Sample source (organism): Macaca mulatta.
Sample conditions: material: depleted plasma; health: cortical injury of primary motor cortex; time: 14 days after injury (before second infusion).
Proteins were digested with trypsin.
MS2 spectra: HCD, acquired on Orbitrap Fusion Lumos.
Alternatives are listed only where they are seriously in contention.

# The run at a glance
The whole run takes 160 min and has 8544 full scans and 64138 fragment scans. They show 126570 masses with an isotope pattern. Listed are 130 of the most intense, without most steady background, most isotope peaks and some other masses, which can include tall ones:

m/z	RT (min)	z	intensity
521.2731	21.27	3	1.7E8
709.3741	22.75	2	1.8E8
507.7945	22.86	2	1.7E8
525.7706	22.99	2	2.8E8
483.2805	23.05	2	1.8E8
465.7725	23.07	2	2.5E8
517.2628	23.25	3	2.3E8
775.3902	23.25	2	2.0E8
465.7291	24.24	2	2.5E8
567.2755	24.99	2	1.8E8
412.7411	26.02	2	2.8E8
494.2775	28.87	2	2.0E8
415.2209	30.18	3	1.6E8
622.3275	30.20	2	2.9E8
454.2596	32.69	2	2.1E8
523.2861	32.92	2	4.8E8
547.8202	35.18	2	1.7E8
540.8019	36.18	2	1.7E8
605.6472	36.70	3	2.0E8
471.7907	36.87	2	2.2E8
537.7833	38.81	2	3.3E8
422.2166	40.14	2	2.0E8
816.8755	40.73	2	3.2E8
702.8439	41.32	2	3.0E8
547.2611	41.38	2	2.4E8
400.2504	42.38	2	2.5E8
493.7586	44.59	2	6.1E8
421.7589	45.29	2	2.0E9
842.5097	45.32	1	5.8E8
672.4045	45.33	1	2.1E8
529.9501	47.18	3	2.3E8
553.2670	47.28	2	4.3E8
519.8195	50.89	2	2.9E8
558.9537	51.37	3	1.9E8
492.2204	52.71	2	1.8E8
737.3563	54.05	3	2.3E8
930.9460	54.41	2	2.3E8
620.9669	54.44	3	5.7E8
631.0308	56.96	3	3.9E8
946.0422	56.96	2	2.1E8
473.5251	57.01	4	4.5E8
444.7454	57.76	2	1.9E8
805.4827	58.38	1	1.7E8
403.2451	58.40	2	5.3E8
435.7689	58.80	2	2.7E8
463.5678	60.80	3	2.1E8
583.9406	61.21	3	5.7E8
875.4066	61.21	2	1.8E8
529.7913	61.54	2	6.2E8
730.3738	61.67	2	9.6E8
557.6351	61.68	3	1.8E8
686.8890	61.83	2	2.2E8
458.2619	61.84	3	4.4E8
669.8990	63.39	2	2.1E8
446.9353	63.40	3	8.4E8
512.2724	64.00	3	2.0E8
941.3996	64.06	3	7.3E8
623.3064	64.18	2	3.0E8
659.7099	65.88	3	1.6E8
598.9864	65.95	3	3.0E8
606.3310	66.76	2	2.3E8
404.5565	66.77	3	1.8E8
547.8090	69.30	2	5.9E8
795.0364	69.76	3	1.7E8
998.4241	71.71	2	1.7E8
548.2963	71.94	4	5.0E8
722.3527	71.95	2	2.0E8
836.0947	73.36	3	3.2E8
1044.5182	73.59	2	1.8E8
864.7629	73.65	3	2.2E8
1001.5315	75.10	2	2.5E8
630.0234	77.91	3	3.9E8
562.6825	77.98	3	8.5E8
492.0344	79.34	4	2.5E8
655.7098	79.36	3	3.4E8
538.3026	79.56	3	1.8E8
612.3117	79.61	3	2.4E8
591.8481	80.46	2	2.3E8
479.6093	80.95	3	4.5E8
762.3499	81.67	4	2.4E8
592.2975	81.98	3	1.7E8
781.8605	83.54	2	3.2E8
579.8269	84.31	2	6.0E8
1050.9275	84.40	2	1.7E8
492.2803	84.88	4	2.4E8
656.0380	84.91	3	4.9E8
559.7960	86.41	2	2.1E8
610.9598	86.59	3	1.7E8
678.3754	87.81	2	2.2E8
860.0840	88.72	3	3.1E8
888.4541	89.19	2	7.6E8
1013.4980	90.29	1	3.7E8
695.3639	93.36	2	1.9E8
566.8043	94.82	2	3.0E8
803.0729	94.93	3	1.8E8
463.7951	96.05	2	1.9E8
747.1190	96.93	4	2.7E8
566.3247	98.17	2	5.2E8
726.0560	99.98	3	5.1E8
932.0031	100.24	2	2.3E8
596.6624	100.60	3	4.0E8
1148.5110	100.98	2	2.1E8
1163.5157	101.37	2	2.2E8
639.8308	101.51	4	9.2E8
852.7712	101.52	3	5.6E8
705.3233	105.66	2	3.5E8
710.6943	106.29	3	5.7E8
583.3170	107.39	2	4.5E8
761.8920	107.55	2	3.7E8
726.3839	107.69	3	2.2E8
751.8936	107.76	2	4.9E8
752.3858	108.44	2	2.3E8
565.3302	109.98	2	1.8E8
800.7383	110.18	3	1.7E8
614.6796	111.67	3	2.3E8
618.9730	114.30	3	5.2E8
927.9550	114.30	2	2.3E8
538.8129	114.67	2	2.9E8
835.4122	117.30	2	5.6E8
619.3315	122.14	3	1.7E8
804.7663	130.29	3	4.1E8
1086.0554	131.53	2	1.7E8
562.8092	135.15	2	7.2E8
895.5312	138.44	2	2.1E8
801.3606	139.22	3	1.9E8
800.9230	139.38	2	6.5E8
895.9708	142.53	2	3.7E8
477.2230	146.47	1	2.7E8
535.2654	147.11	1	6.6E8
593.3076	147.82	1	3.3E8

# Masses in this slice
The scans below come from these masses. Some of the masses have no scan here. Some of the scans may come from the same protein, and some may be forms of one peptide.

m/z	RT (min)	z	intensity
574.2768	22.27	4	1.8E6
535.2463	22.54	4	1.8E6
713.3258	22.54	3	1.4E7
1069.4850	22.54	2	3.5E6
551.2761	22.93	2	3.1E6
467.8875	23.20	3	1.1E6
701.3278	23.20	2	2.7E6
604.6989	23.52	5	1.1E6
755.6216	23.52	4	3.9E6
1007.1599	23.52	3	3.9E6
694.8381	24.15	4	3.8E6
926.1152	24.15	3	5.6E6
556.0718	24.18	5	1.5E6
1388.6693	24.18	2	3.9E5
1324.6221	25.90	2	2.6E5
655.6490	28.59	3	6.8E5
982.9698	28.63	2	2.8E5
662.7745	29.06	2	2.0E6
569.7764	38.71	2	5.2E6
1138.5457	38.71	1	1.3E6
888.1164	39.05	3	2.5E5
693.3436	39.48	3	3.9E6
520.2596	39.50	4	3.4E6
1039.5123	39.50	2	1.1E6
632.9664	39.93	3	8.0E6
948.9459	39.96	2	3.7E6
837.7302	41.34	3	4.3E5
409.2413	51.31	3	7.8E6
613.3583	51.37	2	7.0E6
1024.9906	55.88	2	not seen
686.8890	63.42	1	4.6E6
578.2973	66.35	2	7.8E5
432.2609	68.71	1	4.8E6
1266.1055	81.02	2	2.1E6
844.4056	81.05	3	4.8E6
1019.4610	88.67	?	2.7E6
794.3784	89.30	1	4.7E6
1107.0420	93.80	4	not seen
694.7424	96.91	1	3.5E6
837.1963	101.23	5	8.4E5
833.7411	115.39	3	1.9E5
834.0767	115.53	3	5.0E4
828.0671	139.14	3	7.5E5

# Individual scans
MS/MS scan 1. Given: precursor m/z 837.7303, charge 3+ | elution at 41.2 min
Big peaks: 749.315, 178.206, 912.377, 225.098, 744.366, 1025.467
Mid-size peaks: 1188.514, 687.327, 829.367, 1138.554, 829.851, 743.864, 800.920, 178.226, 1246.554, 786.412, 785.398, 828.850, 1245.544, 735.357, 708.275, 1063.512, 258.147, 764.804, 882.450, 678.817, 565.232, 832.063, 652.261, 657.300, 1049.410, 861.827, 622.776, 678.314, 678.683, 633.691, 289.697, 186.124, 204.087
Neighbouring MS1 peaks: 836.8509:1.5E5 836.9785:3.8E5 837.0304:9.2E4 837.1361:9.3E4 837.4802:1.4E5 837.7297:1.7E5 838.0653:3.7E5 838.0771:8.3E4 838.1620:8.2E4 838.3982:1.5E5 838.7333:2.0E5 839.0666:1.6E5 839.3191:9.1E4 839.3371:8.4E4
Likeliest peptide: SHSFRAVC(+57.02)QDGKLIYPSC(+57.02)EEK
Confidence: very high
Protein: Sushi domain-containing protein (EGK_01828, G7MF05)
Annotation:
749.315,y6
912.377,y7
225.098,b2
744.366,b13 2+ 13C
1025.467,y8
1188.514,b10
687.327,b12 2+
1138.554,y9
743.864,b13 2+
1246.554,b11 13C
785.398,b7
1245.544,b11
735.357,b13-NH3 2+
258.147,y2-H2O
678.817,b12-NH3 2+
565.232,y4
832.063,precursor-NH3 3+
652.261,y5
678.314,b12-H2O 2+
186.124,internal-GK

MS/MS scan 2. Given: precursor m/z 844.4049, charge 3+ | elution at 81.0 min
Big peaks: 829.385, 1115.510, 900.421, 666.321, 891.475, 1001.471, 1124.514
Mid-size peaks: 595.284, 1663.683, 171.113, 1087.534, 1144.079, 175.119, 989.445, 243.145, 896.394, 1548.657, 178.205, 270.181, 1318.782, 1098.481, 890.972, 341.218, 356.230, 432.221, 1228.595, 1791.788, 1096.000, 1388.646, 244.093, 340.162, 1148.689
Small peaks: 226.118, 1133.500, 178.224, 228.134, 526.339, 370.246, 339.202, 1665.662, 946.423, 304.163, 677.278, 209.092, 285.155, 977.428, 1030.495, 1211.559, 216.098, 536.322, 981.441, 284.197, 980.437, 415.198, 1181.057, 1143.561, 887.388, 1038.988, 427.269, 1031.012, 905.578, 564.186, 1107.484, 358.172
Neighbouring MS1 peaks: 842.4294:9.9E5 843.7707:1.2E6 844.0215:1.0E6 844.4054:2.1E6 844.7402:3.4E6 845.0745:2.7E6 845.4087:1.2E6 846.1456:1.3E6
Likeliest peptide: GLLGGGVSVKDC(+57.02)C(+57.02)LNTAYAYQER
Confidence: very high
Protein: Properdin (CFP, F7CGG5)
Annotation:
829.385,y6
1115.510,y9
900.421,y7
666.321,y5
1001.471,y8
1124.514,y20 2+
595.284,y4
1663.683,y13
171.113,b2
175.119,y1
989.445,y16 2+
896.394,y14 2+
1548.657,y12
1098.481,y9-NH3
341.218,b4
432.221,y3
1228.595,y10
1791.788,y14
1096.000,y19 2+
228.134,internal-LN
304.163,y2
285.155,internal-LGGG
1211.559,y10-NH3
216.098,internal-NT
536.322,b7-H2O
284.197,b3
980.437,y16-H2O 2+
415.198,y6 2+
1181.057,y21 2+
887.388,y14-H2O 2+
1038.988,y17 2+

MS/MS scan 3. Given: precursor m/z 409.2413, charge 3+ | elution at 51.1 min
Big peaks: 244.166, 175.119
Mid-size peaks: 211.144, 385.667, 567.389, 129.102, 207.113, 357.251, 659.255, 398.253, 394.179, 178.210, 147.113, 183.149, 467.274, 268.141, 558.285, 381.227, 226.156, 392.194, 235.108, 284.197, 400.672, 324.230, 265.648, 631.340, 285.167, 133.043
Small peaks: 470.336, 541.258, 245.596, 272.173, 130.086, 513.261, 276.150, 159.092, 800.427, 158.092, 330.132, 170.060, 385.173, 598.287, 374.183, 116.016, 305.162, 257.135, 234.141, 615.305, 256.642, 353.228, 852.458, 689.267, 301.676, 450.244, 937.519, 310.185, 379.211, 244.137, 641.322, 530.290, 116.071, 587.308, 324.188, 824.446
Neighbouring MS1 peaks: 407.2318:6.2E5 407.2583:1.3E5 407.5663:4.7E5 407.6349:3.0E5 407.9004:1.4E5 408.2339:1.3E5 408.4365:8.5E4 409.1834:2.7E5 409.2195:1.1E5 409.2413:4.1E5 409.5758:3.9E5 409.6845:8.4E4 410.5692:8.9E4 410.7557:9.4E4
Likeliest peptide: QRLC(+57.02)TPLLPK
Confidence: very high
Protein: Properdin (CFP, F7CGG5)
Annotation:
244.166,y2
567.389,y5
129.102,y1-H2O
357.251,y3
398.253,b3
147.113,y1
268.141,b2-NH3
558.285,b4
381.227,b3-NH3
226.156,y2-H2O
284.197,y5 2+
324.230,internal-PLL
285.167,b2
133.043,imm(C(cam))
470.336,y4
541.258,b4-NH3
130.086,y1-NH3
641.322,b5-H2O
530.290,a4

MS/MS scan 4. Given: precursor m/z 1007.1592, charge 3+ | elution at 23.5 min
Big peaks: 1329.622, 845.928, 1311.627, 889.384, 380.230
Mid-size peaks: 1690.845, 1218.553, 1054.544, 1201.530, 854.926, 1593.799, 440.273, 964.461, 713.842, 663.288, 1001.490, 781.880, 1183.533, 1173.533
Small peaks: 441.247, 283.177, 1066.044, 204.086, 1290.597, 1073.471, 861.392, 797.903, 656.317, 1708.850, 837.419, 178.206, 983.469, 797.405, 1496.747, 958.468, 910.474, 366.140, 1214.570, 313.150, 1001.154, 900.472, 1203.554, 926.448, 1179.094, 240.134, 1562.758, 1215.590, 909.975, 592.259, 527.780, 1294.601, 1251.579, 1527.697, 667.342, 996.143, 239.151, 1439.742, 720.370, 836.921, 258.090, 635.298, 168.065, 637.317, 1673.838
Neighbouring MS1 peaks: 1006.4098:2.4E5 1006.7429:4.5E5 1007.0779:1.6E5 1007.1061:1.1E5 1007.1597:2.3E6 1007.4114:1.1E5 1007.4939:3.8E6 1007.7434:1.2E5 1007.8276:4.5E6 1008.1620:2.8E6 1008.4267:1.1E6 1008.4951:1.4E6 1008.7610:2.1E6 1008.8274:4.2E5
Likeliest peptide: SRTC(+57.02)SAPEPSQKPPGKPC(+57.02)PGPAYEHRK
Confidence: very high
Protein: Properdin (CFP, F7CGG5)
Annotation:
1329.622,b12
845.928,y15 2+
1311.627,y11
889.384,b8
380.230,internal-KPPG
1690.845,y15
1054.544,y9
1201.530,b11
854.926,b16 2+
1593.799,y14
440.273,y3
713.842,b13 2+
663.288,b6
1001.490,precursor-NH3 3+
781.880,b15-H2O 2+
1173.533,a11
441.247,internal-PSQK
283.177,internal-PGK
1066.044,y19 2+
1290.597,b24 2+
1073.471,b10
861.392,a8
797.903,y14 2+ 13C
656.317,y11 2+
1708.850,b16
837.419,y15-NH3 2+
983.469,b18 2+
797.405,y14 2+
1496.747,y13
910.474,y16 2+ 13C
1214.570,y10
313.150,internal-PSQ
1001.154,precursor-H2O 3+
900.472,y7
1179.094,y21 2+
909.975,y16 2+
592.259,b5
527.780,y9 2+
1294.601,y11-NH3
667.342,internal-PEPSQK
720.370,y12 2+
836.921,y15-H2O 2+
258.090,internal-PC(+57.02)
635.298,a6
637.317,internal-PPGKPC(+57.02)
1673.838,y15-NH3

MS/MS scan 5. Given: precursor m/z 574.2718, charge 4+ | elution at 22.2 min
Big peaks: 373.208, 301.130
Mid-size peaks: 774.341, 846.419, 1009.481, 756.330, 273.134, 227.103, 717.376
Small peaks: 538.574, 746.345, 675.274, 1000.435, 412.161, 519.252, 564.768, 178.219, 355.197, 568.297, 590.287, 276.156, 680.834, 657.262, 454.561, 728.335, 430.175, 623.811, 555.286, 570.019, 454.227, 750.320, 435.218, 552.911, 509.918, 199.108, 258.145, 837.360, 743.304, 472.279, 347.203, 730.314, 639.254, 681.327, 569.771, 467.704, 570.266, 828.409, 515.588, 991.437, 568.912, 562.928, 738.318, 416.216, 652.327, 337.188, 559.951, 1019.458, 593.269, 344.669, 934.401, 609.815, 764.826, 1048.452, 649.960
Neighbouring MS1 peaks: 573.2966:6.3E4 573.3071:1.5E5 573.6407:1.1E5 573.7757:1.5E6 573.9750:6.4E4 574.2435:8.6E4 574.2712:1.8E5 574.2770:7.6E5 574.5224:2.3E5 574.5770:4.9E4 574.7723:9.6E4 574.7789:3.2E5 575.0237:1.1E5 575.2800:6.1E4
Likeliest peptide: RTC(+57.02)NRPVPQHGGPSC(+57.02)AGDATR
Confidence: very high
Protein: Properdin (CFP, F7CGG5)
Annotation:
746.345,y15-H2O 2+
519.252,y5
590.287,y6
680.834,b12 2+
454.561,b12 3+ 13C
623.811,b10 2+
555.286,b9 2+
570.019,precursor-NH3 4+
454.227,b12 3+
750.320,y7
435.218,b11 3+
837.360,y8
347.203,y3
569.771,precursor-H2O 4+
467.704,y9 2+
570.266,precursor-NH3 4+ 13C
515.588,b14 3+
991.437,y10
416.216,b10 3+
652.327,b11 2+
593.269,y12 2+
344.669,b5 2+
934.401,y9
1048.452,y11
649.960,b18 3+
Another precursor seems to contribute: HYEGSTVPEK (2+), giving y2 276.156, b2 301.130, y3 373.208, b3 430.175, y4 472.279, b6 675.274, y7 717.376, b7 774.341, y8 846.419, b9 1000.435, y9 1009.481

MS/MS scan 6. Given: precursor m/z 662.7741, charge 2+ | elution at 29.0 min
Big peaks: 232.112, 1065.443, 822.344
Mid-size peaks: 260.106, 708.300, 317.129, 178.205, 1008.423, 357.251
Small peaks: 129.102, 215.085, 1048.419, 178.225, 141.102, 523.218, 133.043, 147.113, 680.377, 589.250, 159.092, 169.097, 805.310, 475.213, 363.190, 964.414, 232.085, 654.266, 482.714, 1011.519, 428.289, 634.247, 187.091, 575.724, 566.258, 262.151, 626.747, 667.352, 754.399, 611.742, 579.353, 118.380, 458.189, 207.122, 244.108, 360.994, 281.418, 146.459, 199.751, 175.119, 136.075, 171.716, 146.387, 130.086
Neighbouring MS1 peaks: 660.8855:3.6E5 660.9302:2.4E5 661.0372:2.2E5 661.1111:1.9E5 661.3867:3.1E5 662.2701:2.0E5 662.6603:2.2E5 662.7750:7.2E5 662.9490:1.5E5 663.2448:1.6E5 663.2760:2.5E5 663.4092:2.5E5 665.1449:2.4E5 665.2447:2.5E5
Likeliest peptide: C(+57.02)VGWNGQC(+57.02)SEK
Confidence: very high
Protein: Properdin (CFP, F7CGG5)
Annotation:
232.112,a2
1065.443,y9
822.344,y7
260.106,b2
708.300,y6
317.129,b3
1008.423,y8
129.102,y1-H2O
1048.419,y9-NH3
523.218,y4
133.043,a1
147.113,y1
159.092,imm(W)
805.310,y7-NH3
363.190,y3
654.266,precursor-NH3 2+
634.247,y5-NH3
244.108,internal-GW
130.086,y1-NH3

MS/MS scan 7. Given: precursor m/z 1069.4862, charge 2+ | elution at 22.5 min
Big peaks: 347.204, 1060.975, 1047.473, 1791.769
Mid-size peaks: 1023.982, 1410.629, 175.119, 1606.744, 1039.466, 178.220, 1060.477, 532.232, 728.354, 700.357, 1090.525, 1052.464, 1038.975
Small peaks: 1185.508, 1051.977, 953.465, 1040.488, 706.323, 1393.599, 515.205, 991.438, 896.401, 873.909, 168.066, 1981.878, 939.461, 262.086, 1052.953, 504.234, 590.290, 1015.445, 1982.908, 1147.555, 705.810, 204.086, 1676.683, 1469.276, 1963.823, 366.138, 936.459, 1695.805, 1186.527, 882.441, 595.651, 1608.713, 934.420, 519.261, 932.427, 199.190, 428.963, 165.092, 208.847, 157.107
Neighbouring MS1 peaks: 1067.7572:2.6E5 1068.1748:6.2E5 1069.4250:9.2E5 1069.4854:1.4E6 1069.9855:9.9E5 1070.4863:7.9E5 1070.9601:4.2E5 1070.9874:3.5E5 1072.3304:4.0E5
Against scan 5, the neutral mass is about 156.10 Da lighter. Shared peaks include scan 5's y3, y5, y6, y9 and y10.
Likeliest peptide: TC(+57.02)NRPVPQHGGPSC(+57.02)AGDATR
Confidence: very high
Protein: Properdin (CFP, F7CGG5)
Annotation:
347.204,y3
1060.975,precursor-NH3 2+
1791.769,b17
1410.629,y14
175.119,y1
1606.744,y16
1060.477,precursor-H2O 2+
532.232,b4
728.354,b6
700.357,a6
1090.525,b9
1185.508,y12
953.465,b8
1393.599,y14-NH3
515.205,b4-NH3
991.438,y10
896.401,b17 2+
262.086,b2
504.234,a4
590.290,y6
1147.555,b10
705.810,y14 2+
934.420,y9
519.261,y5
157.107,y1-H2O

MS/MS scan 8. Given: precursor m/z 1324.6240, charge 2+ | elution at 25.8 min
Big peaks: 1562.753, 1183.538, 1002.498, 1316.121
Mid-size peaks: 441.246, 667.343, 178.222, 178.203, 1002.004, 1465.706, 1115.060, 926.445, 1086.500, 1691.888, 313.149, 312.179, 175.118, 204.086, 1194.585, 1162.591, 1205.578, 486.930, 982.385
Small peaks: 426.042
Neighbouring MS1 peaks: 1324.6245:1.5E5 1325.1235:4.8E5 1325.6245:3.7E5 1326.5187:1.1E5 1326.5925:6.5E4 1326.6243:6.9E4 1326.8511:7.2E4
Likeliest peptide: TC(+57.02)SAPEPSQKPPGKPC(+57.02)PGPAYEHR
Confidence: high
Protein: Properdin (CFP, F7CGG5)
Annotation:
1562.753,b15
1183.538,b11
1002.498,y18 2+ 13C
1316.121,precursor-NH3 2+
441.246,internal-PSQK
667.343,internal-PEPSQK
1002.004,y18 2+
1465.706,b14
1115.060,y20 2+
926.445,y8
1086.500,b10
313.149,internal-PSQ
312.179,y2
175.118,y1

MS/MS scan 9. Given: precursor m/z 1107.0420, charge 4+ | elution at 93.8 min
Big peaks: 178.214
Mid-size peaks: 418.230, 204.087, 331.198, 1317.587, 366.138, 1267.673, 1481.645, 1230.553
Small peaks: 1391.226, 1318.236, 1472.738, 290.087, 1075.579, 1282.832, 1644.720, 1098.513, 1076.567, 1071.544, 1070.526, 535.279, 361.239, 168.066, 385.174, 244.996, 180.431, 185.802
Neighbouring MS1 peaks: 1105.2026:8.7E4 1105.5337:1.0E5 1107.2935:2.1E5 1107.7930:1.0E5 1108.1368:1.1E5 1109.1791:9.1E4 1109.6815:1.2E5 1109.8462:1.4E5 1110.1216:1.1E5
Likeliest peptide: IKHGILYDEEKHKPFSQVPTGEVFYYSC(+57.02)EYNFVSPSK as its M+2 isotope
Confidence: low
Protein: Sushi domain-containing protein (EGK_01828, G7MF05), if the peptide is right
Annotation:
418.230,y4
331.198,y3
1317.587,y11
1267.673,b22 2+
1230.553,y10
1075.579,b18 2+
1070.526,y9
535.279,b9 2+
361.239,b3-H2O
385.174,internal-PTGE

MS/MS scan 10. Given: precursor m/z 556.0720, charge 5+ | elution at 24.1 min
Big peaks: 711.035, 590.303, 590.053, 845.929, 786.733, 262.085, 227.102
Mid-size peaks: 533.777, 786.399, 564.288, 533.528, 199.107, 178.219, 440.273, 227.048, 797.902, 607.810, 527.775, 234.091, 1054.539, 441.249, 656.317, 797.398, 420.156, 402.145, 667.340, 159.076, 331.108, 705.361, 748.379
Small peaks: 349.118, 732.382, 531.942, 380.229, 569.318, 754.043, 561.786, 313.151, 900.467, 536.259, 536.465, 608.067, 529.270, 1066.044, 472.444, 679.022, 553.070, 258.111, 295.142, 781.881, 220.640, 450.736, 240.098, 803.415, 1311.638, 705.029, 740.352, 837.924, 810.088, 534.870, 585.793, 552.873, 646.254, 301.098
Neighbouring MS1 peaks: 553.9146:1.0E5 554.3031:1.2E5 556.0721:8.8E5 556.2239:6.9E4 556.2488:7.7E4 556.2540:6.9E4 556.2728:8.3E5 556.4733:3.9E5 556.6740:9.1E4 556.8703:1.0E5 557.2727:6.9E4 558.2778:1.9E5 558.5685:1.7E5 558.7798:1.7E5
Compared with scan 8, the neutral mass is about 128.09 Da heavier. Shifted by that mass, divided by the ion's charge: scan 8's y2 to 440.273 (y3 here), y8 to 1054.539 (y9 here), y18 2+ to 1066.044 (y19 2+ here).
Likeliest peptide: TC(+57.02)SAPEPSQKPPGKPC(+57.02)PGPAYEHRK
Confidence: very high
Protein: Properdin (CFP, F7CGG5)
Annotation:
711.035,y19 3+
845.929,y15 2+
786.733,y21 3+ 13C
262.085,b2
227.102,internal-PE
786.399,y21 3+
564.288,y15 3+
199.107,internal-PE-CO
440.273,y3
797.902,y14 2+ 13C
527.775,y9 2+
234.091,a2
1054.539,y9
441.249,internal-PSQK
656.317,y11 2+
797.398,y14 2+
420.156,b4
402.145,b4-H2O
667.340,internal-PEPSQK
159.076,internal-SA
331.108,b3-H2O
349.118,b3
732.382,y5
531.942,y14 3+
380.229,internal-KPPG
569.318,y4
754.043,y20 3+
313.151,internal-PSQ
900.467,y7
1066.044,y19 2+
295.142,internal-PSQ-H2O
781.881,b15 2+
220.640,y3 2+
450.736,y7 2+
803.415,y6
1311.638,y11
740.352,y13-NH3 2+
810.088,y22 3+
646.254,b6

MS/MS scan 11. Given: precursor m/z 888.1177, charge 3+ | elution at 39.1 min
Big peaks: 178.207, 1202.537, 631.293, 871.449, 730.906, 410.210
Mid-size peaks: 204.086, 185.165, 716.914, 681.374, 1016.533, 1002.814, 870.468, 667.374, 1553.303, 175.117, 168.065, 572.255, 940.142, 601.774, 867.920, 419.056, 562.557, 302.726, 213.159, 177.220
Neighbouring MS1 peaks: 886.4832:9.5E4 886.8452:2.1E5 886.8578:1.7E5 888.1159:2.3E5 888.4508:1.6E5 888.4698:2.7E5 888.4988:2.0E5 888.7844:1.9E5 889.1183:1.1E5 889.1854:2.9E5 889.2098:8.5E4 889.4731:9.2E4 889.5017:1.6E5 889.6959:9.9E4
Likeliest peptide: LVVEEKRPC(+57.02)LHVPAC(+57.02)KDPEEEK
Confidence: low
Protein: Properdin (CFP, F7CGG5), if the peptide is right
Annotation:
1202.537,y10
631.293,y5
730.906,b12 2+
185.165,a2
681.374,b11 2+
1016.533,b17 2+
572.255,internal-PAC(+57.02)KD
601.774,y10 2+
213.159,b2

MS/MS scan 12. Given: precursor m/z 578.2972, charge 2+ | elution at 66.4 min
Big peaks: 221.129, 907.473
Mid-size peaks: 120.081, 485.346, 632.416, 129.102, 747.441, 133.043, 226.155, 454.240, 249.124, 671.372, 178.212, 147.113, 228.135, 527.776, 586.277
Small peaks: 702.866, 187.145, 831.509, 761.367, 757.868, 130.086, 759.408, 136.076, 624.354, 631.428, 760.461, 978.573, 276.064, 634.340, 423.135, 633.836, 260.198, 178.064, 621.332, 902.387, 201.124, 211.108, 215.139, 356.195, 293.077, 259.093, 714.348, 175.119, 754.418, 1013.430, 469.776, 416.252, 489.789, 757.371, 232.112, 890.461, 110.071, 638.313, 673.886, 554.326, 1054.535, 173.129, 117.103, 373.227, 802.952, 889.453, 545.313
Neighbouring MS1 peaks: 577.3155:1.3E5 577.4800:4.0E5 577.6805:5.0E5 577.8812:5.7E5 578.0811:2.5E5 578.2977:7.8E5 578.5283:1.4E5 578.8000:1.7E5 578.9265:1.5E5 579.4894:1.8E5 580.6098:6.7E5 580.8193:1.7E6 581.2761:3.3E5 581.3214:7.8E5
Likeliest peptide: TFC(+57.02)DFPKIK
Confidence: very high
Protein: Sushi domain-containing protein (EGK_01828, G7MF05)
Annotation:
221.129,a2
907.473,y7
120.081,imm(F)
485.346,y4
632.416,y5
129.102,y1-H2O
747.441,y6
133.043,imm(C(cam))
226.155,internal-PK
454.240,y7 2+
249.124,b2
147.113,y1
527.776,y8 2+
130.086,y1-NH3
276.064,internal-C(+57.02)D
423.135,internal-FC(+57.02)D
260.198,y2
1054.535,y8
373.227,internal-FPK
889.453,y7-H2O

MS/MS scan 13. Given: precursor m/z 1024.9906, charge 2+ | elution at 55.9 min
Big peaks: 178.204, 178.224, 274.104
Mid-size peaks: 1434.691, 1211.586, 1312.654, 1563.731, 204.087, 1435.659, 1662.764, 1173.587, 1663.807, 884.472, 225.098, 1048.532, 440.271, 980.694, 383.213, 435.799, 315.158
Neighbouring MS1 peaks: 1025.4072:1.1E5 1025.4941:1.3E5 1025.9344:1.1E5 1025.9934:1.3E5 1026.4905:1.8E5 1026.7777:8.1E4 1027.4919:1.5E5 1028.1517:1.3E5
Likeliest peptide: TGDIVEFDC(+57.02)KYGYRPTK
Confidence: high
Protein: Sushi domain-containing protein (EGK_01828, G7MF05)
Annotation:
274.104,b3
1434.691,y11
1563.731,y12
884.472,y7

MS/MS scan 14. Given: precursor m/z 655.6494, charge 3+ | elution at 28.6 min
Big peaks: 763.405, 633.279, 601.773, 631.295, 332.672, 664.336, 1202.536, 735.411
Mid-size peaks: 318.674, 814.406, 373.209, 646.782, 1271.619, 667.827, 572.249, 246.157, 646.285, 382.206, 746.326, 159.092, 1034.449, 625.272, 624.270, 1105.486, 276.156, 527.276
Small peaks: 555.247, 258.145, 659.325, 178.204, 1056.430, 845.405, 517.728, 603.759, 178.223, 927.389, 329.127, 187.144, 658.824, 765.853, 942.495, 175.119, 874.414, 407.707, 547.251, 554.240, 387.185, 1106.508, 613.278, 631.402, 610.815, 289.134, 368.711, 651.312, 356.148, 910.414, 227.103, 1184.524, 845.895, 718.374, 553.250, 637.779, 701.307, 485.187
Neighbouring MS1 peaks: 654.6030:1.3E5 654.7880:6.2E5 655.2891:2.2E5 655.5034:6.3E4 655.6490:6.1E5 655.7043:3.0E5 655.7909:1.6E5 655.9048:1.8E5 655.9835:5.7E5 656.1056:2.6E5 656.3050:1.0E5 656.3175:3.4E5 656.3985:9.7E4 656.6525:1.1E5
Likeliest peptide: RPC(+57.02)LHVPAC(+57.02)KDPEEEK
Confidence: very high
Protein: Properdin (CFP, F7CGG5)
Annotation:
763.405,b6
601.773,y10 2+
631.295,y5
332.672,b5 2+
664.336,b5
1202.536,y10
735.411,a6
667.827,b11 2+
572.249,internal-PAC(+57.02)KD
382.206,b6 2+
746.326,y6
1034.449,y8
1105.486,y9
276.156,y2
527.276,b4
258.145,y2-H2O
659.325,b11-H2O 2+ 13C
845.405,b14 2+
517.728,y8 2+
329.127,internal-PAC(+57.02)
658.824,b11-H2O 2+
874.414,y7
387.185,y3-H2O
613.278,y5-H2O
289.134,internal-C(+57.02)K
651.312,y11 2+
356.148,internal-PEE
227.103,internal-PE
1184.524,y10-H2O
553.250,y9 2+
485.187,internal-PEEE

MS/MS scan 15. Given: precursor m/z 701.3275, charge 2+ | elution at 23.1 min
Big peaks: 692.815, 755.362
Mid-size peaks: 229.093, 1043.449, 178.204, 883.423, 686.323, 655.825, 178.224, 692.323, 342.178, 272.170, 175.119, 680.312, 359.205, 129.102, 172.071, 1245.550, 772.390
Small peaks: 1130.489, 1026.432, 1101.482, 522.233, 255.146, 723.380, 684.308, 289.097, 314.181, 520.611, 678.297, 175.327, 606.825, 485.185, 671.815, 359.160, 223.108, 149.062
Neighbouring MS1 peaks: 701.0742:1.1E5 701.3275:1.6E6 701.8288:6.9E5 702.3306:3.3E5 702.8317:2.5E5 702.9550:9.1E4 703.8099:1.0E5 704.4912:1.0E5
Likeliest peptide: NGGLC(+57.02)QPC(+57.02)RSPR
Confidence: very high
Protein: Properdin (CFP, F7CGG5)
Annotation:
692.815,precursor-NH3 2+
755.362,y6-NH3
229.093,b3
1043.449,b9
883.423,y7-NH3
692.323,precursor-H2O 2+
342.178,b4
272.170,y2
175.119,y1
359.205,y3
172.071,b2
772.390,y6
1130.489,b10
1026.432,b9-NH3
522.233,b9 2+
255.146,y2-NH3
289.097,internal-C(+57.02)Q
314.181,a4
485.185,b5-NH3

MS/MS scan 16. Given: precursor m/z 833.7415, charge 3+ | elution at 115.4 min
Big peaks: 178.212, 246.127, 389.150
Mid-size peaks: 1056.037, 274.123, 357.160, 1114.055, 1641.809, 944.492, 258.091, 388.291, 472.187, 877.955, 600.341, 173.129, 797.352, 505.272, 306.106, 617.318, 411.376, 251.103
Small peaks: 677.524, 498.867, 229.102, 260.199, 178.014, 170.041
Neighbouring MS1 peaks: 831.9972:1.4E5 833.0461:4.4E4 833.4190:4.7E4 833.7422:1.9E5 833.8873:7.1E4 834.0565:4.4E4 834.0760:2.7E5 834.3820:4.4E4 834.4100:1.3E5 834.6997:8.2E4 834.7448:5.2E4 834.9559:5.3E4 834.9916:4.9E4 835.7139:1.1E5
Likeliest peptide: C(+57.02)LDPC(+57.02)VISQEMMEKYNIKLK
Confidence: high
Protein: Sushi domain-containing protein (EGK_01828, G7MF05)
Annotation:
246.127,a2
389.150,b3
1056.037,y17 2+
274.123,b2
357.160,internal-PC(+57.02)V
1641.809,y13
258.091,internal-PC(+57.02)
388.291,y3
472.187,internal-DPC(+57.02)V
877.955,y14 2+
260.199,y2

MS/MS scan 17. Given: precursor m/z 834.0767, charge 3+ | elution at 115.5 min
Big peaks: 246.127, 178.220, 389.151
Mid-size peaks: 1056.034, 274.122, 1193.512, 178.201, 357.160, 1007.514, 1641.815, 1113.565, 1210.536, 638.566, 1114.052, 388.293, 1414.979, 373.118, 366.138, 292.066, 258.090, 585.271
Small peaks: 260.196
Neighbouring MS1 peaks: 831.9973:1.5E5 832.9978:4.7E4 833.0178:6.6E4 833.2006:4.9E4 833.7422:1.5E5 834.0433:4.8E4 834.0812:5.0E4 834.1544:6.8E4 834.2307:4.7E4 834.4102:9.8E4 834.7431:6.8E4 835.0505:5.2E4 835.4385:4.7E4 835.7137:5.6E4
Likeliest peptide: C(+57.02)LDPC(+57.02)VISQEMMEKYNIKLK as its M+1 isotope
Confidence: high
Protein: Sushi domain-containing protein (EGK_01828, G7MF05)
Annotation:
246.127,a2
389.151,b3
1056.034,y17 2+
274.122,b2
357.160,internal-PC(+57.02)V
1007.514,y16 2+
1641.815,y13
1113.565,y18 2+
388.293,y3
373.118,internal-DPC(+57.02)
258.090,internal-PC(+57.02)
260.196,y2

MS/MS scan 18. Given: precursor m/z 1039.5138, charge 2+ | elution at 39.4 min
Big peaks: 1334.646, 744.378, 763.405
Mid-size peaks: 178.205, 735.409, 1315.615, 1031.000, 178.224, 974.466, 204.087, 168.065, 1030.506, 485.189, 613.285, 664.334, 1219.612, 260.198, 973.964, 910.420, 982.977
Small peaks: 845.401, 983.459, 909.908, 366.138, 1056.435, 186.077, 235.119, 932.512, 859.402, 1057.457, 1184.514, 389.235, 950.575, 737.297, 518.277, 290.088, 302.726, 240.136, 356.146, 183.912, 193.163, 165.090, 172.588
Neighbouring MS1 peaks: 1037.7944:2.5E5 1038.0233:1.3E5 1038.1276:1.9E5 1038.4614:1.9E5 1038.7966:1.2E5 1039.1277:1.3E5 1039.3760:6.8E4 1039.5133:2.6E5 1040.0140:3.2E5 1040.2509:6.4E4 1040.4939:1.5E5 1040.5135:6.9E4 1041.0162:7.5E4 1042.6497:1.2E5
Compared with scan 14, this peptide measures about 113.09 Da heavier. Recurring here: scan 14's b5, b6 and b14 2+. Shifted by that mass: scan 14's y2 to 389.235 (y3 here), y5 to 744.378 (y6 here), y6 to 859.402 (y7 here), y10 to 1315.615 (y11 here).
Likeliest peptide: RPC(+57.02)LHVPAC(+57.02)KDPEEEKL
Confidence: very high
Protein: Properdin (CFP, F7CGG5)
Annotation:
1334.646,b11
744.378,y6
763.405,b6
735.409,a6
1315.615,y11
1031.000,precursor-NH3 2+
974.466,b16 2+ 13C
1030.506,precursor-H2O 2+
485.189,internal-PEEE
613.285,internal-PEEEK
664.334,b5
1219.612,b10
260.198,y2
973.964,b16 2+
845.401,b14 2+
909.908,b15 2+
859.402,y7
389.235,y3
518.277,y4
356.146,internal-PEE

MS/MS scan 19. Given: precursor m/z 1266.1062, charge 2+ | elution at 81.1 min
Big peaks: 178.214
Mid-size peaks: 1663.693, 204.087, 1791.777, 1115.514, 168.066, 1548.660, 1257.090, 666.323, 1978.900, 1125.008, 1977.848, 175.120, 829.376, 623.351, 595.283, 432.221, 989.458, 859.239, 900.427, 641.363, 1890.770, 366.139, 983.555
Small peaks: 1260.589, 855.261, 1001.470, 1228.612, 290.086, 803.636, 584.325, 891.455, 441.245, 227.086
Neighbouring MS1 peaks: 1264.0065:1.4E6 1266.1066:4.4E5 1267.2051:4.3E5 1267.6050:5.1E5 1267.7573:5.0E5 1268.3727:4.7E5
The same neutral mass as scan 2, in a different charge state and at about the same time. Shared peaks include that scan's y7, y8, y9, y10, y12, y13, y14 and y16 2+.
Likeliest peptide: GLLGGGVSVKDC(+57.02)C(+57.02)LNTAYAYQER
Confidence: very high
Protein: Properdin (CFP, F7CGG5)
Annotation:
1663.693,y13
1791.777,y14
1115.514,y9
1548.660,y12
1257.090,precursor-H2O 2+
666.323,y5
175.120,y1
829.376,y6
623.351,b8-H2O
595.283,y4
432.221,y3
989.458,y16 2+
900.427,y7
641.363,b8
983.555,b11
1001.470,y8
1228.612,y10

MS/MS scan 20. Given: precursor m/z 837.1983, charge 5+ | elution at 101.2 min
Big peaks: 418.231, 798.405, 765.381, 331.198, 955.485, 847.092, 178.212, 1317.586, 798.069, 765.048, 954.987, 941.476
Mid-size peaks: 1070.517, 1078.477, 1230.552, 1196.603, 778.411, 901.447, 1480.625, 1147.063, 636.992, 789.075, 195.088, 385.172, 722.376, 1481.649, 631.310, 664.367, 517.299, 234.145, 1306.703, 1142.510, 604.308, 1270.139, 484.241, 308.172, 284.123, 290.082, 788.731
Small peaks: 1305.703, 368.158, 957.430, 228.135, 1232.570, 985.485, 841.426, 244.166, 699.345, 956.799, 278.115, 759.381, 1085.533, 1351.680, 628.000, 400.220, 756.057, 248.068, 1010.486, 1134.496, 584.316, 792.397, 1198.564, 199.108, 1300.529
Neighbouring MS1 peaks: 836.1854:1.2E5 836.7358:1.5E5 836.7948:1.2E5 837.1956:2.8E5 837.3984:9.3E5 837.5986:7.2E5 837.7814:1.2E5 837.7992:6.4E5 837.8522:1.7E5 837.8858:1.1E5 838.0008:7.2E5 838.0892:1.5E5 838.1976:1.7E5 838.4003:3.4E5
Likeliest peptide: HGILYDEEKHKPFSQVPTGEVFYYSC(+57.02)EYNFVSPSK
Confidence: very high
Protein: Sushi domain-containing protein (EGK_01828, G7MF05)
Annotation:
418.231,y4
798.405,b21 3+ 13C
765.381,b20 3+ 13C
331.198,y3
955.485,b16 2+ 13C
847.092,b22 3+
1317.586,y11
798.069,b21 3+
765.048,b20 3+
954.987,b16 2+
941.476,y8
1070.517,y9
1230.552,y10
1196.603,b21 2+
778.411,y7
901.447,b23 3+
1147.063,b20 2+
636.992,b16 3+
195.088,b2
385.172,internal-PTGE
631.310,internal-PTGEVF
664.367,y6
517.299,y5
234.145,y2
1270.139,b22 2+
484.241,internal-PTGEV
308.172,b3
290.082,internal-C(+57.02)E
957.430,b8
228.135,internal-QV
841.426,b14 2+
699.345,b6
278.115,internal-YN
1085.533,b9
1351.680,b23 2+
400.220,y4-H2O
248.068,internal-SC(+57.02)
584.316,b5
199.108,internal-PT

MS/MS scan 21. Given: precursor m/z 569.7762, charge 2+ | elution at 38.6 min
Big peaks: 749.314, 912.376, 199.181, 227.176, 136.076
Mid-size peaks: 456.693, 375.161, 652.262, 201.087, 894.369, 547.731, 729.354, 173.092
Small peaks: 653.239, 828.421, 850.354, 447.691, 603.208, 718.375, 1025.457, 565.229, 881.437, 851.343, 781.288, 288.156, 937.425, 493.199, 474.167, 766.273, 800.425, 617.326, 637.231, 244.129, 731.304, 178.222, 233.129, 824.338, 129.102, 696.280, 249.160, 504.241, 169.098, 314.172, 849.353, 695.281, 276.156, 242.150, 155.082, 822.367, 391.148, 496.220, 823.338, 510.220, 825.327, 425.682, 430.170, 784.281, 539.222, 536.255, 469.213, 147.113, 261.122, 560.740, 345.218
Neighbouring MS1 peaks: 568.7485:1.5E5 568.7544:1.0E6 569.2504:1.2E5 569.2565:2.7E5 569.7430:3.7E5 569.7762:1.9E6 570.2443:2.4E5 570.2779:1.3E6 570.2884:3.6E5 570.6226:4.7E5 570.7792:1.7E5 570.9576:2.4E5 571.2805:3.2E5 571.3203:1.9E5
Against scan 1, this peptide measures about 1372.63 Da lighter. The peaks in common include scan 1's y4, y5, y6, y7 and y8.
Likeliest peptide: LIYPSC(+57.02)EEK
Confidence: very high
Protein: Sushi domain-containing protein (EGK_01828, G7MF05)
Annotation:
749.314,y6
912.376,y7
199.181,a2
227.176,b2
136.076,imm(Y)
456.693,y7 2+
375.161,y6 2+
652.262,y5
894.369,y7-H2O
447.691,y7-H2O 2+
603.208,internal-PSC(+57.02)EE
1025.457,y8
565.229,y4
474.167,internal-PSC(+57.02)E
731.304,y6-H2O
233.129,internal-YP-CO
129.102,y1-H2O
276.156,y2
147.113,y1
261.122,internal-YP
Another precursor seems to contribute: LRTEGDGVYTLNNEK (3+), giving y4 504.241, y5 617.326, y6 718.375, b7 729.354, b8 828.421, y7 881.437

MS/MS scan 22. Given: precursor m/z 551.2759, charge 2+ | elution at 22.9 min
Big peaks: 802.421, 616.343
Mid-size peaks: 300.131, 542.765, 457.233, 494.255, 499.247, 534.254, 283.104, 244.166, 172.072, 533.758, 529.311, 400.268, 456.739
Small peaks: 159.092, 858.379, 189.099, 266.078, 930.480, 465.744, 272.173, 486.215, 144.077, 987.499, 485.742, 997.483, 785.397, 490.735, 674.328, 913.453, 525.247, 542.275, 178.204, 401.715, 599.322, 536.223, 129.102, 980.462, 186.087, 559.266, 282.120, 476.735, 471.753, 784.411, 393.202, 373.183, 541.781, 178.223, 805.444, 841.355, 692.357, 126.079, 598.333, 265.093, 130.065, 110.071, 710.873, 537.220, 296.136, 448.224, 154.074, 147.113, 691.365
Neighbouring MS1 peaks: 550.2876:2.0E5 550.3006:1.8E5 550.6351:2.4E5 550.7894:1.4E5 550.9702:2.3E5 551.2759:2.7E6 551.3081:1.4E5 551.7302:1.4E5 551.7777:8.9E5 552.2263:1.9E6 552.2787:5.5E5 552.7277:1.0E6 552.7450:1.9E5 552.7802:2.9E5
Likeliest peptide: NGQWSERPK
Confidence: very high
Protein: Sushi domain-containing protein (EGK_01828, G7MF05)
Annotation:
802.421,y6
616.343,y5
300.131,b3
542.765,precursor-NH3 2+
457.233,y7-NH3 2+
494.255,y8 2+
283.104,b3-NH3
244.166,y2
172.072,b2
529.311,y4
400.268,y3
456.739,y7-H2O 2+
159.092,imm(W)
930.480,y7
465.744,y7 2+
486.215,b4
144.077,a2
987.499,y8
485.742,y8-NH3 2+
785.397,y6-NH3
913.453,y7-NH3
542.275,precursor-H2O 2+
401.715,y6 2+
599.322,y5-NH3
129.102,y1-H2O
186.087,internal-GQ
559.266,internal-WSER
282.120,b3-H2O
784.411,y6-H2O
393.202,y6-NH3 2+
373.183,internal-SER
841.355,b7-NH3
598.333,y5-H2O
147.113,y1

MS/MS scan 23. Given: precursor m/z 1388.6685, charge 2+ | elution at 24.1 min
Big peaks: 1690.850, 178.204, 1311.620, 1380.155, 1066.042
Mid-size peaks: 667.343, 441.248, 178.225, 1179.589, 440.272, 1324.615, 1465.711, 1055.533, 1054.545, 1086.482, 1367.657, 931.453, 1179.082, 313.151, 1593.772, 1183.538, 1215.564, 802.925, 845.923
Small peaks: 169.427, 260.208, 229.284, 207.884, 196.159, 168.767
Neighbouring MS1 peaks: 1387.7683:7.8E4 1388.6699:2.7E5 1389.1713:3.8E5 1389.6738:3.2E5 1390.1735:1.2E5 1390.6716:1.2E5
Same neutral mass as scan 10, in a different charge state and at about the same time. The peaks in common include scan 10's y3, y9, y11, y15 2+ and y19 2+.
Likeliest peptide: TC(+57.02)SAPEPSQKPPGKPC(+57.02)PGPAYEHRK
Confidence: high
Protein: Properdin (CFP, F7CGG5)
Annotation:
1690.850,y15
1311.620,y11
1380.155,precursor-NH3 2+
1066.042,y19 2+
667.343,internal-PEPSQK
1179.589,y21 2+ 13C
440.272,y3
1465.711,b14
1054.545,y9
1086.482,b10
1179.082,y21 2+
313.151,internal-PSQ
1593.772,y14
1183.538,b11
845.923,y15 2+

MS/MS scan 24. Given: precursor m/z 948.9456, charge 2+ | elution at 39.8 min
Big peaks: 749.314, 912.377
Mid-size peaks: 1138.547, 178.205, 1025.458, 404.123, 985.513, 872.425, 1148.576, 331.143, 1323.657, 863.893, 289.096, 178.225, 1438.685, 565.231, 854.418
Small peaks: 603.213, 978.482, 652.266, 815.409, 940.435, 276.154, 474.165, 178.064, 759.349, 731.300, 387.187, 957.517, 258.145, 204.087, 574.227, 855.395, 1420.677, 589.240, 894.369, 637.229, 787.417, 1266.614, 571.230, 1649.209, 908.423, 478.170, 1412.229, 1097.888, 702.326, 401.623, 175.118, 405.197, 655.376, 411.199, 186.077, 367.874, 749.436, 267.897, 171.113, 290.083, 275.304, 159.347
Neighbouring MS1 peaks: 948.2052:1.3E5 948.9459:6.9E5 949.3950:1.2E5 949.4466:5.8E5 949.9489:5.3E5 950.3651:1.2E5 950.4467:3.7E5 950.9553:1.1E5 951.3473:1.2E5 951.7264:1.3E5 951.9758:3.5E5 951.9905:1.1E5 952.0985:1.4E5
Compared with scan 1, this peptide measures about 614.29 Da lighter. Recurring here: that scan's y4, y5, y6, y7, y8 and y9. Shifted by that mass: scan 1's b10 to 574.227 (b5 here).
Likeliest peptide: AVC(+57.02)QDGKLIYPSC(+57.02)EEK
Confidence: very high
Protein: Sushi domain-containing protein (EGK_01828, G7MF05)
Annotation:
749.314,y6
912.377,y7
1138.547,y9
1025.458,y8
404.123,internal-C(+57.02)QD
985.513,b9
872.425,b8
1148.576,b10
331.143,b3
1323.657,y11
863.893,y14 2+
289.096,internal-C(+57.02)Q
1438.685,y12
565.231,y4
854.418,b8-H2O
652.266,y5
940.435,precursor-NH3 2+
276.154,y2
474.165,internal-PSC(+57.02)E
759.349,b7
731.300,y6-H2O
387.187,y3-H2O
957.517,a9
258.145,y2-H2O
574.227,b5
855.395,b8-NH3
1420.677,y12-H2O
894.369,y7-H2O
405.197,y3
171.113,b2

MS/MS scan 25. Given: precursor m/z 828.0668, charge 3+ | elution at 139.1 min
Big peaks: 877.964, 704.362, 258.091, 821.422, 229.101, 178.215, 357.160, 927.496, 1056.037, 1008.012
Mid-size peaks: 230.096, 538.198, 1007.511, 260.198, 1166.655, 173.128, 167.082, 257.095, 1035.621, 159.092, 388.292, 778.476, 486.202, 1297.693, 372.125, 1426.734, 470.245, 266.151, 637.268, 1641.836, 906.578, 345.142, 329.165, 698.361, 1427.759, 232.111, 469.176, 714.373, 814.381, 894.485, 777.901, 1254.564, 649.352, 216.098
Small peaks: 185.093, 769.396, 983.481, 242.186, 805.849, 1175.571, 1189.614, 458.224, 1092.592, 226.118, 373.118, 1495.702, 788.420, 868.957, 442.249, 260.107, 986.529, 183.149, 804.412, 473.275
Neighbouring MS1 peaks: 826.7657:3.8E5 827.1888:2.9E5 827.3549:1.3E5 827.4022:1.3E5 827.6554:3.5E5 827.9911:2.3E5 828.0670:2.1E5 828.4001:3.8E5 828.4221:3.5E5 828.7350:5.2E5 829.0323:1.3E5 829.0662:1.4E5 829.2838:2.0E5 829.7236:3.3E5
Compared with scan 16, this peptide measures about 17.02 Da lighter. Shared peaks include scan 16's y2, y3, y13, y14 2+ and y17 2+. Shifted by that mass: scan 16's b2 to 257.095, b3 to 372.125.
Likeliest peptide: C(+39.99)LDPC(+57.02)VISQEMMEKYNIKLK
Confidence: moderate
Protein: Sushi domain-containing protein (EGK_01828, G7MF05), if the peptide is right
Annotation:
877.964,y14 2+
704.362,y17 3+
258.091,internal-PC(+57.02)
821.422,y13 2+
229.101,a2
357.160,internal-PC(+57.02)V
927.496,y15 2+
1056.037,y17 2+
1008.012,y16 2+ 13C
230.096,internal-PC(+57.02)-CO
1007.511,y16 2+
260.198,y2
1166.655,y9
257.095,b2
1035.621,y8
388.292,y3
778.476,y6
486.202,internal-LDPC(+57.02)
1297.693,y10
372.125,b3
1426.734,y11
470.245,internal-PC(+57.02)VI
1641.836,y13
906.578,y7
345.142,internal-SQE
232.111,internal-C(+57.02)V-CO
469.176,b4
777.901,y12 2+
649.352,y10 2+
216.098,internal-SQ
769.396,y12-NH3 2+
242.186,y2-H2O
458.224,internal-ISQE
373.118,internal-DPC(+57.02)
868.957,y14-H2O 2+
260.107,internal-C(+57.02)V

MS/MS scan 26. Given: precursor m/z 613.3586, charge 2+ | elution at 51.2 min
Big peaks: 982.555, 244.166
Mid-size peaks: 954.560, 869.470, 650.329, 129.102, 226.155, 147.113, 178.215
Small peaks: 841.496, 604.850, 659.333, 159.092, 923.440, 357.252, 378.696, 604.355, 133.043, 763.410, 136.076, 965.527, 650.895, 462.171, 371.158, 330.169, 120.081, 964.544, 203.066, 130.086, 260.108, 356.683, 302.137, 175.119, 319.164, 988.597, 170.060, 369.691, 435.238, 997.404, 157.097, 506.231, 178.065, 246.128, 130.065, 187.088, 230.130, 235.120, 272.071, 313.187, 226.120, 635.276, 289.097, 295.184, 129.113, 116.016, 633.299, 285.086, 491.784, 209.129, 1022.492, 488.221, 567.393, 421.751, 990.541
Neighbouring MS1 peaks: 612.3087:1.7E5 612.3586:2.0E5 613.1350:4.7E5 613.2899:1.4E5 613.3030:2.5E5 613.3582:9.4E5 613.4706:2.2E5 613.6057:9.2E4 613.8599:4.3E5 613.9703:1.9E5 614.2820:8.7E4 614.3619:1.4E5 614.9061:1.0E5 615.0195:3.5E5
Same neutral mass as scan 3, in a different charge state and at about the same time. Shared peaks include scan 3's y1, y2, y3 and y5.
Likeliest peptide: QRLC(+57.02)TPLLPK
Confidence: high
Protein: Properdin (CFP, F7CGG5)
Annotation:
982.555,b8
244.166,y2
954.560,a8
869.470,b7
129.102,y1-H2O
226.155,y2-H2O
147.113,y1
604.850,precursor-NH3 2+
659.333,b5
357.252,y3
378.696,b6 2+
604.355,precursor-H2O 2+
133.043,imm(C(cam))
965.527,b8-NH3
330.169,b5 2+
964.544,b8-H2O
130.086,y1-NH3
369.691,b6-H2O 2+
435.238,b7 2+
129.113,imm(R)
491.784,b8 2+
567.393,y5

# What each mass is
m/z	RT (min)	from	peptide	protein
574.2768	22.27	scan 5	RTC(+57.02)NRPVPQHGGPSC(+57.02)AGDATR	CFP
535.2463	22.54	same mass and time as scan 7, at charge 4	TC(+57.02)NRPVPQHGGPSC(+57.02)AGDATR	CFP
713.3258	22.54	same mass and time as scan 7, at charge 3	TC(+57.02)NRPVPQHGGPSC(+57.02)AGDATR	CFP
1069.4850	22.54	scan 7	TC(+57.02)NRPVPQHGGPSC(+57.02)AGDATR	CFP
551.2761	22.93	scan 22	NGQWSERPK	Sushi domain-containing protein (G7MF05)
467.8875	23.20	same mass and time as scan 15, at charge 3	NGGLC(+57.02)QPC(+57.02)RSPR	CFP
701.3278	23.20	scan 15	NGGLC(+57.02)QPC(+57.02)RSPR	CFP
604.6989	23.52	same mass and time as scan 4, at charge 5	SRTC(+57.02)SAPEPSQKPPGKPC(+57.02)PGPAYEHRK	CFP
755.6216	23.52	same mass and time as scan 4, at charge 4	SRTC(+57.02)SAPEPSQKPPGKPC(+57.02)PGPAYEHRK	CFP
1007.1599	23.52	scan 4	SRTC(+57.02)SAPEPSQKPPGKPC(+57.02)PGPAYEHRK	CFP
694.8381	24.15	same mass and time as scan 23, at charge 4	TC(+57.02)SAPEPSQKPPGKPC(+57.02)PGPAYEHRK	CFP
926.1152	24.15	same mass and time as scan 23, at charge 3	TC(+57.02)SAPEPSQKPPGKPC(+57.02)PGPAYEHRK	CFP
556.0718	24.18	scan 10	TC(+57.02)SAPEPSQKPPGKPC(+57.02)PGPAYEHRK	CFP
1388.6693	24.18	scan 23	TC(+57.02)SAPEPSQKPPGKPC(+57.02)PGPAYEHRK	CFP
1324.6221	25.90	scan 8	TC(+57.02)SAPEPSQKPPGKPC(+57.02)PGPAYEHR	CFP
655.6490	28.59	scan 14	RPC(+57.02)LHVPAC(+57.02)KDPEEEK	CFP
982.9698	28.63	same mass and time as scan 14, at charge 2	RPC(+57.02)LHVPAC(+57.02)KDPEEEK	CFP
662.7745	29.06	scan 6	C(+57.02)VGWNGQC(+57.02)SEK	CFP
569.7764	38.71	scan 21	LIYPSC(+57.02)EEK	Sushi domain-containing protein (G7MF05)
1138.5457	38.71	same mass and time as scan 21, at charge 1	LIYPSC(+57.02)EEK	Sushi domain-containing protein (G7MF05)
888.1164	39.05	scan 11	LVVEEKRPC(+57.02)LHVPAC(+57.02)KDPEEEK (uncertain)	CFP, if the peptide is right
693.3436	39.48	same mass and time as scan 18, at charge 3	RPC(+57.02)LHVPAC(+57.02)KDPEEEKL	CFP
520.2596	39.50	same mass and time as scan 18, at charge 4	RPC(+57.02)LHVPAC(+57.02)KDPEEEKL	CFP
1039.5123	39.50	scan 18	RPC(+57.02)LHVPAC(+57.02)KDPEEEKL	CFP
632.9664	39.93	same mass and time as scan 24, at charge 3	AVC(+57.02)QDGKLIYPSC(+57.02)EEK	Sushi domain-containing protein (G7MF05)
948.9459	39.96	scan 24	AVC(+57.02)QDGKLIYPSC(+57.02)EEK	Sushi domain-containing protein (G7MF05)
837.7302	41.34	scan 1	SHSFRAVC(+57.02)QDGKLIYPSC(+57.02)EEK	Sushi domain-containing protein (G7MF05)
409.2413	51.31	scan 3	QRLC(+57.02)TPLLPK	CFP
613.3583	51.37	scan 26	QRLC(+57.02)TPLLPK	CFP
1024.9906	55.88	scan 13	TGDIVEFDC(+57.02)KYGYRPTK	Sushi domain-containing protein (G7MF05)
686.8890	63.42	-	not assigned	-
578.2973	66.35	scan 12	TFC(+57.02)DFPKIK	Sushi domain-containing protein (G7MF05)
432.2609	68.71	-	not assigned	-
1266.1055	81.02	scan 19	GLLGGGVSVKDC(+57.02)C(+57.02)LNTAYAYQER	CFP
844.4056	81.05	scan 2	GLLGGGVSVKDC(+57.02)C(+57.02)LNTAYAYQER	CFP
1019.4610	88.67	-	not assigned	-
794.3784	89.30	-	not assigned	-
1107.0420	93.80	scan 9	IKHGILYDEEKHKPFSQVPTGEVFYYSC(+57.02)EYNFVSPSK as its M+2 isotope (uncertain)	Sushi domain-containing protein (G7MF05), if the peptide is right
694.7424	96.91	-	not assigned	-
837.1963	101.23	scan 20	HGILYDEEKHKPFSQVPTGEVFYYSC(+57.02)EYNFVSPSK	Sushi domain-containing protein (G7MF05)
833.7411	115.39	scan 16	C(+57.02)LDPC(+57.02)VISQEMMEKYNIKLK	Sushi domain-containing protein (G7MF05)
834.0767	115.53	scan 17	C(+57.02)LDPC(+57.02)VISQEMMEKYNIKLK as its M+1 isotope	Sushi domain-containing protein (G7MF05)
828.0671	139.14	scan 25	C(+39.99)LDPC(+57.02)VISQEMMEKYNIKLK (uncertain)	Sushi domain-containing protein (G7MF05), if the peptide is right

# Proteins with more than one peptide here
- Scans 1, 12, 13, 16, 17, 20, 21, 22 and 24: 8 peptides of Sushi domain-containing protein (EGK_01828, G7MF05). These scans cover residues 21-64, 194-222 and 233-270 of its 270 residues. Scans 9 and 25 may belong here too.
- Scans 2, 3, 4, 5, 6, 7, 8, 10, 14, 15, 18, 19, 23 and 26: 11 peptides of Properdin (CFP, F7CGG5). These scans cover residues 45-79, 104-114, 221-247, 282-302, 404-413 and 453-469 of its 469 residues. Scan 11 may belong here too.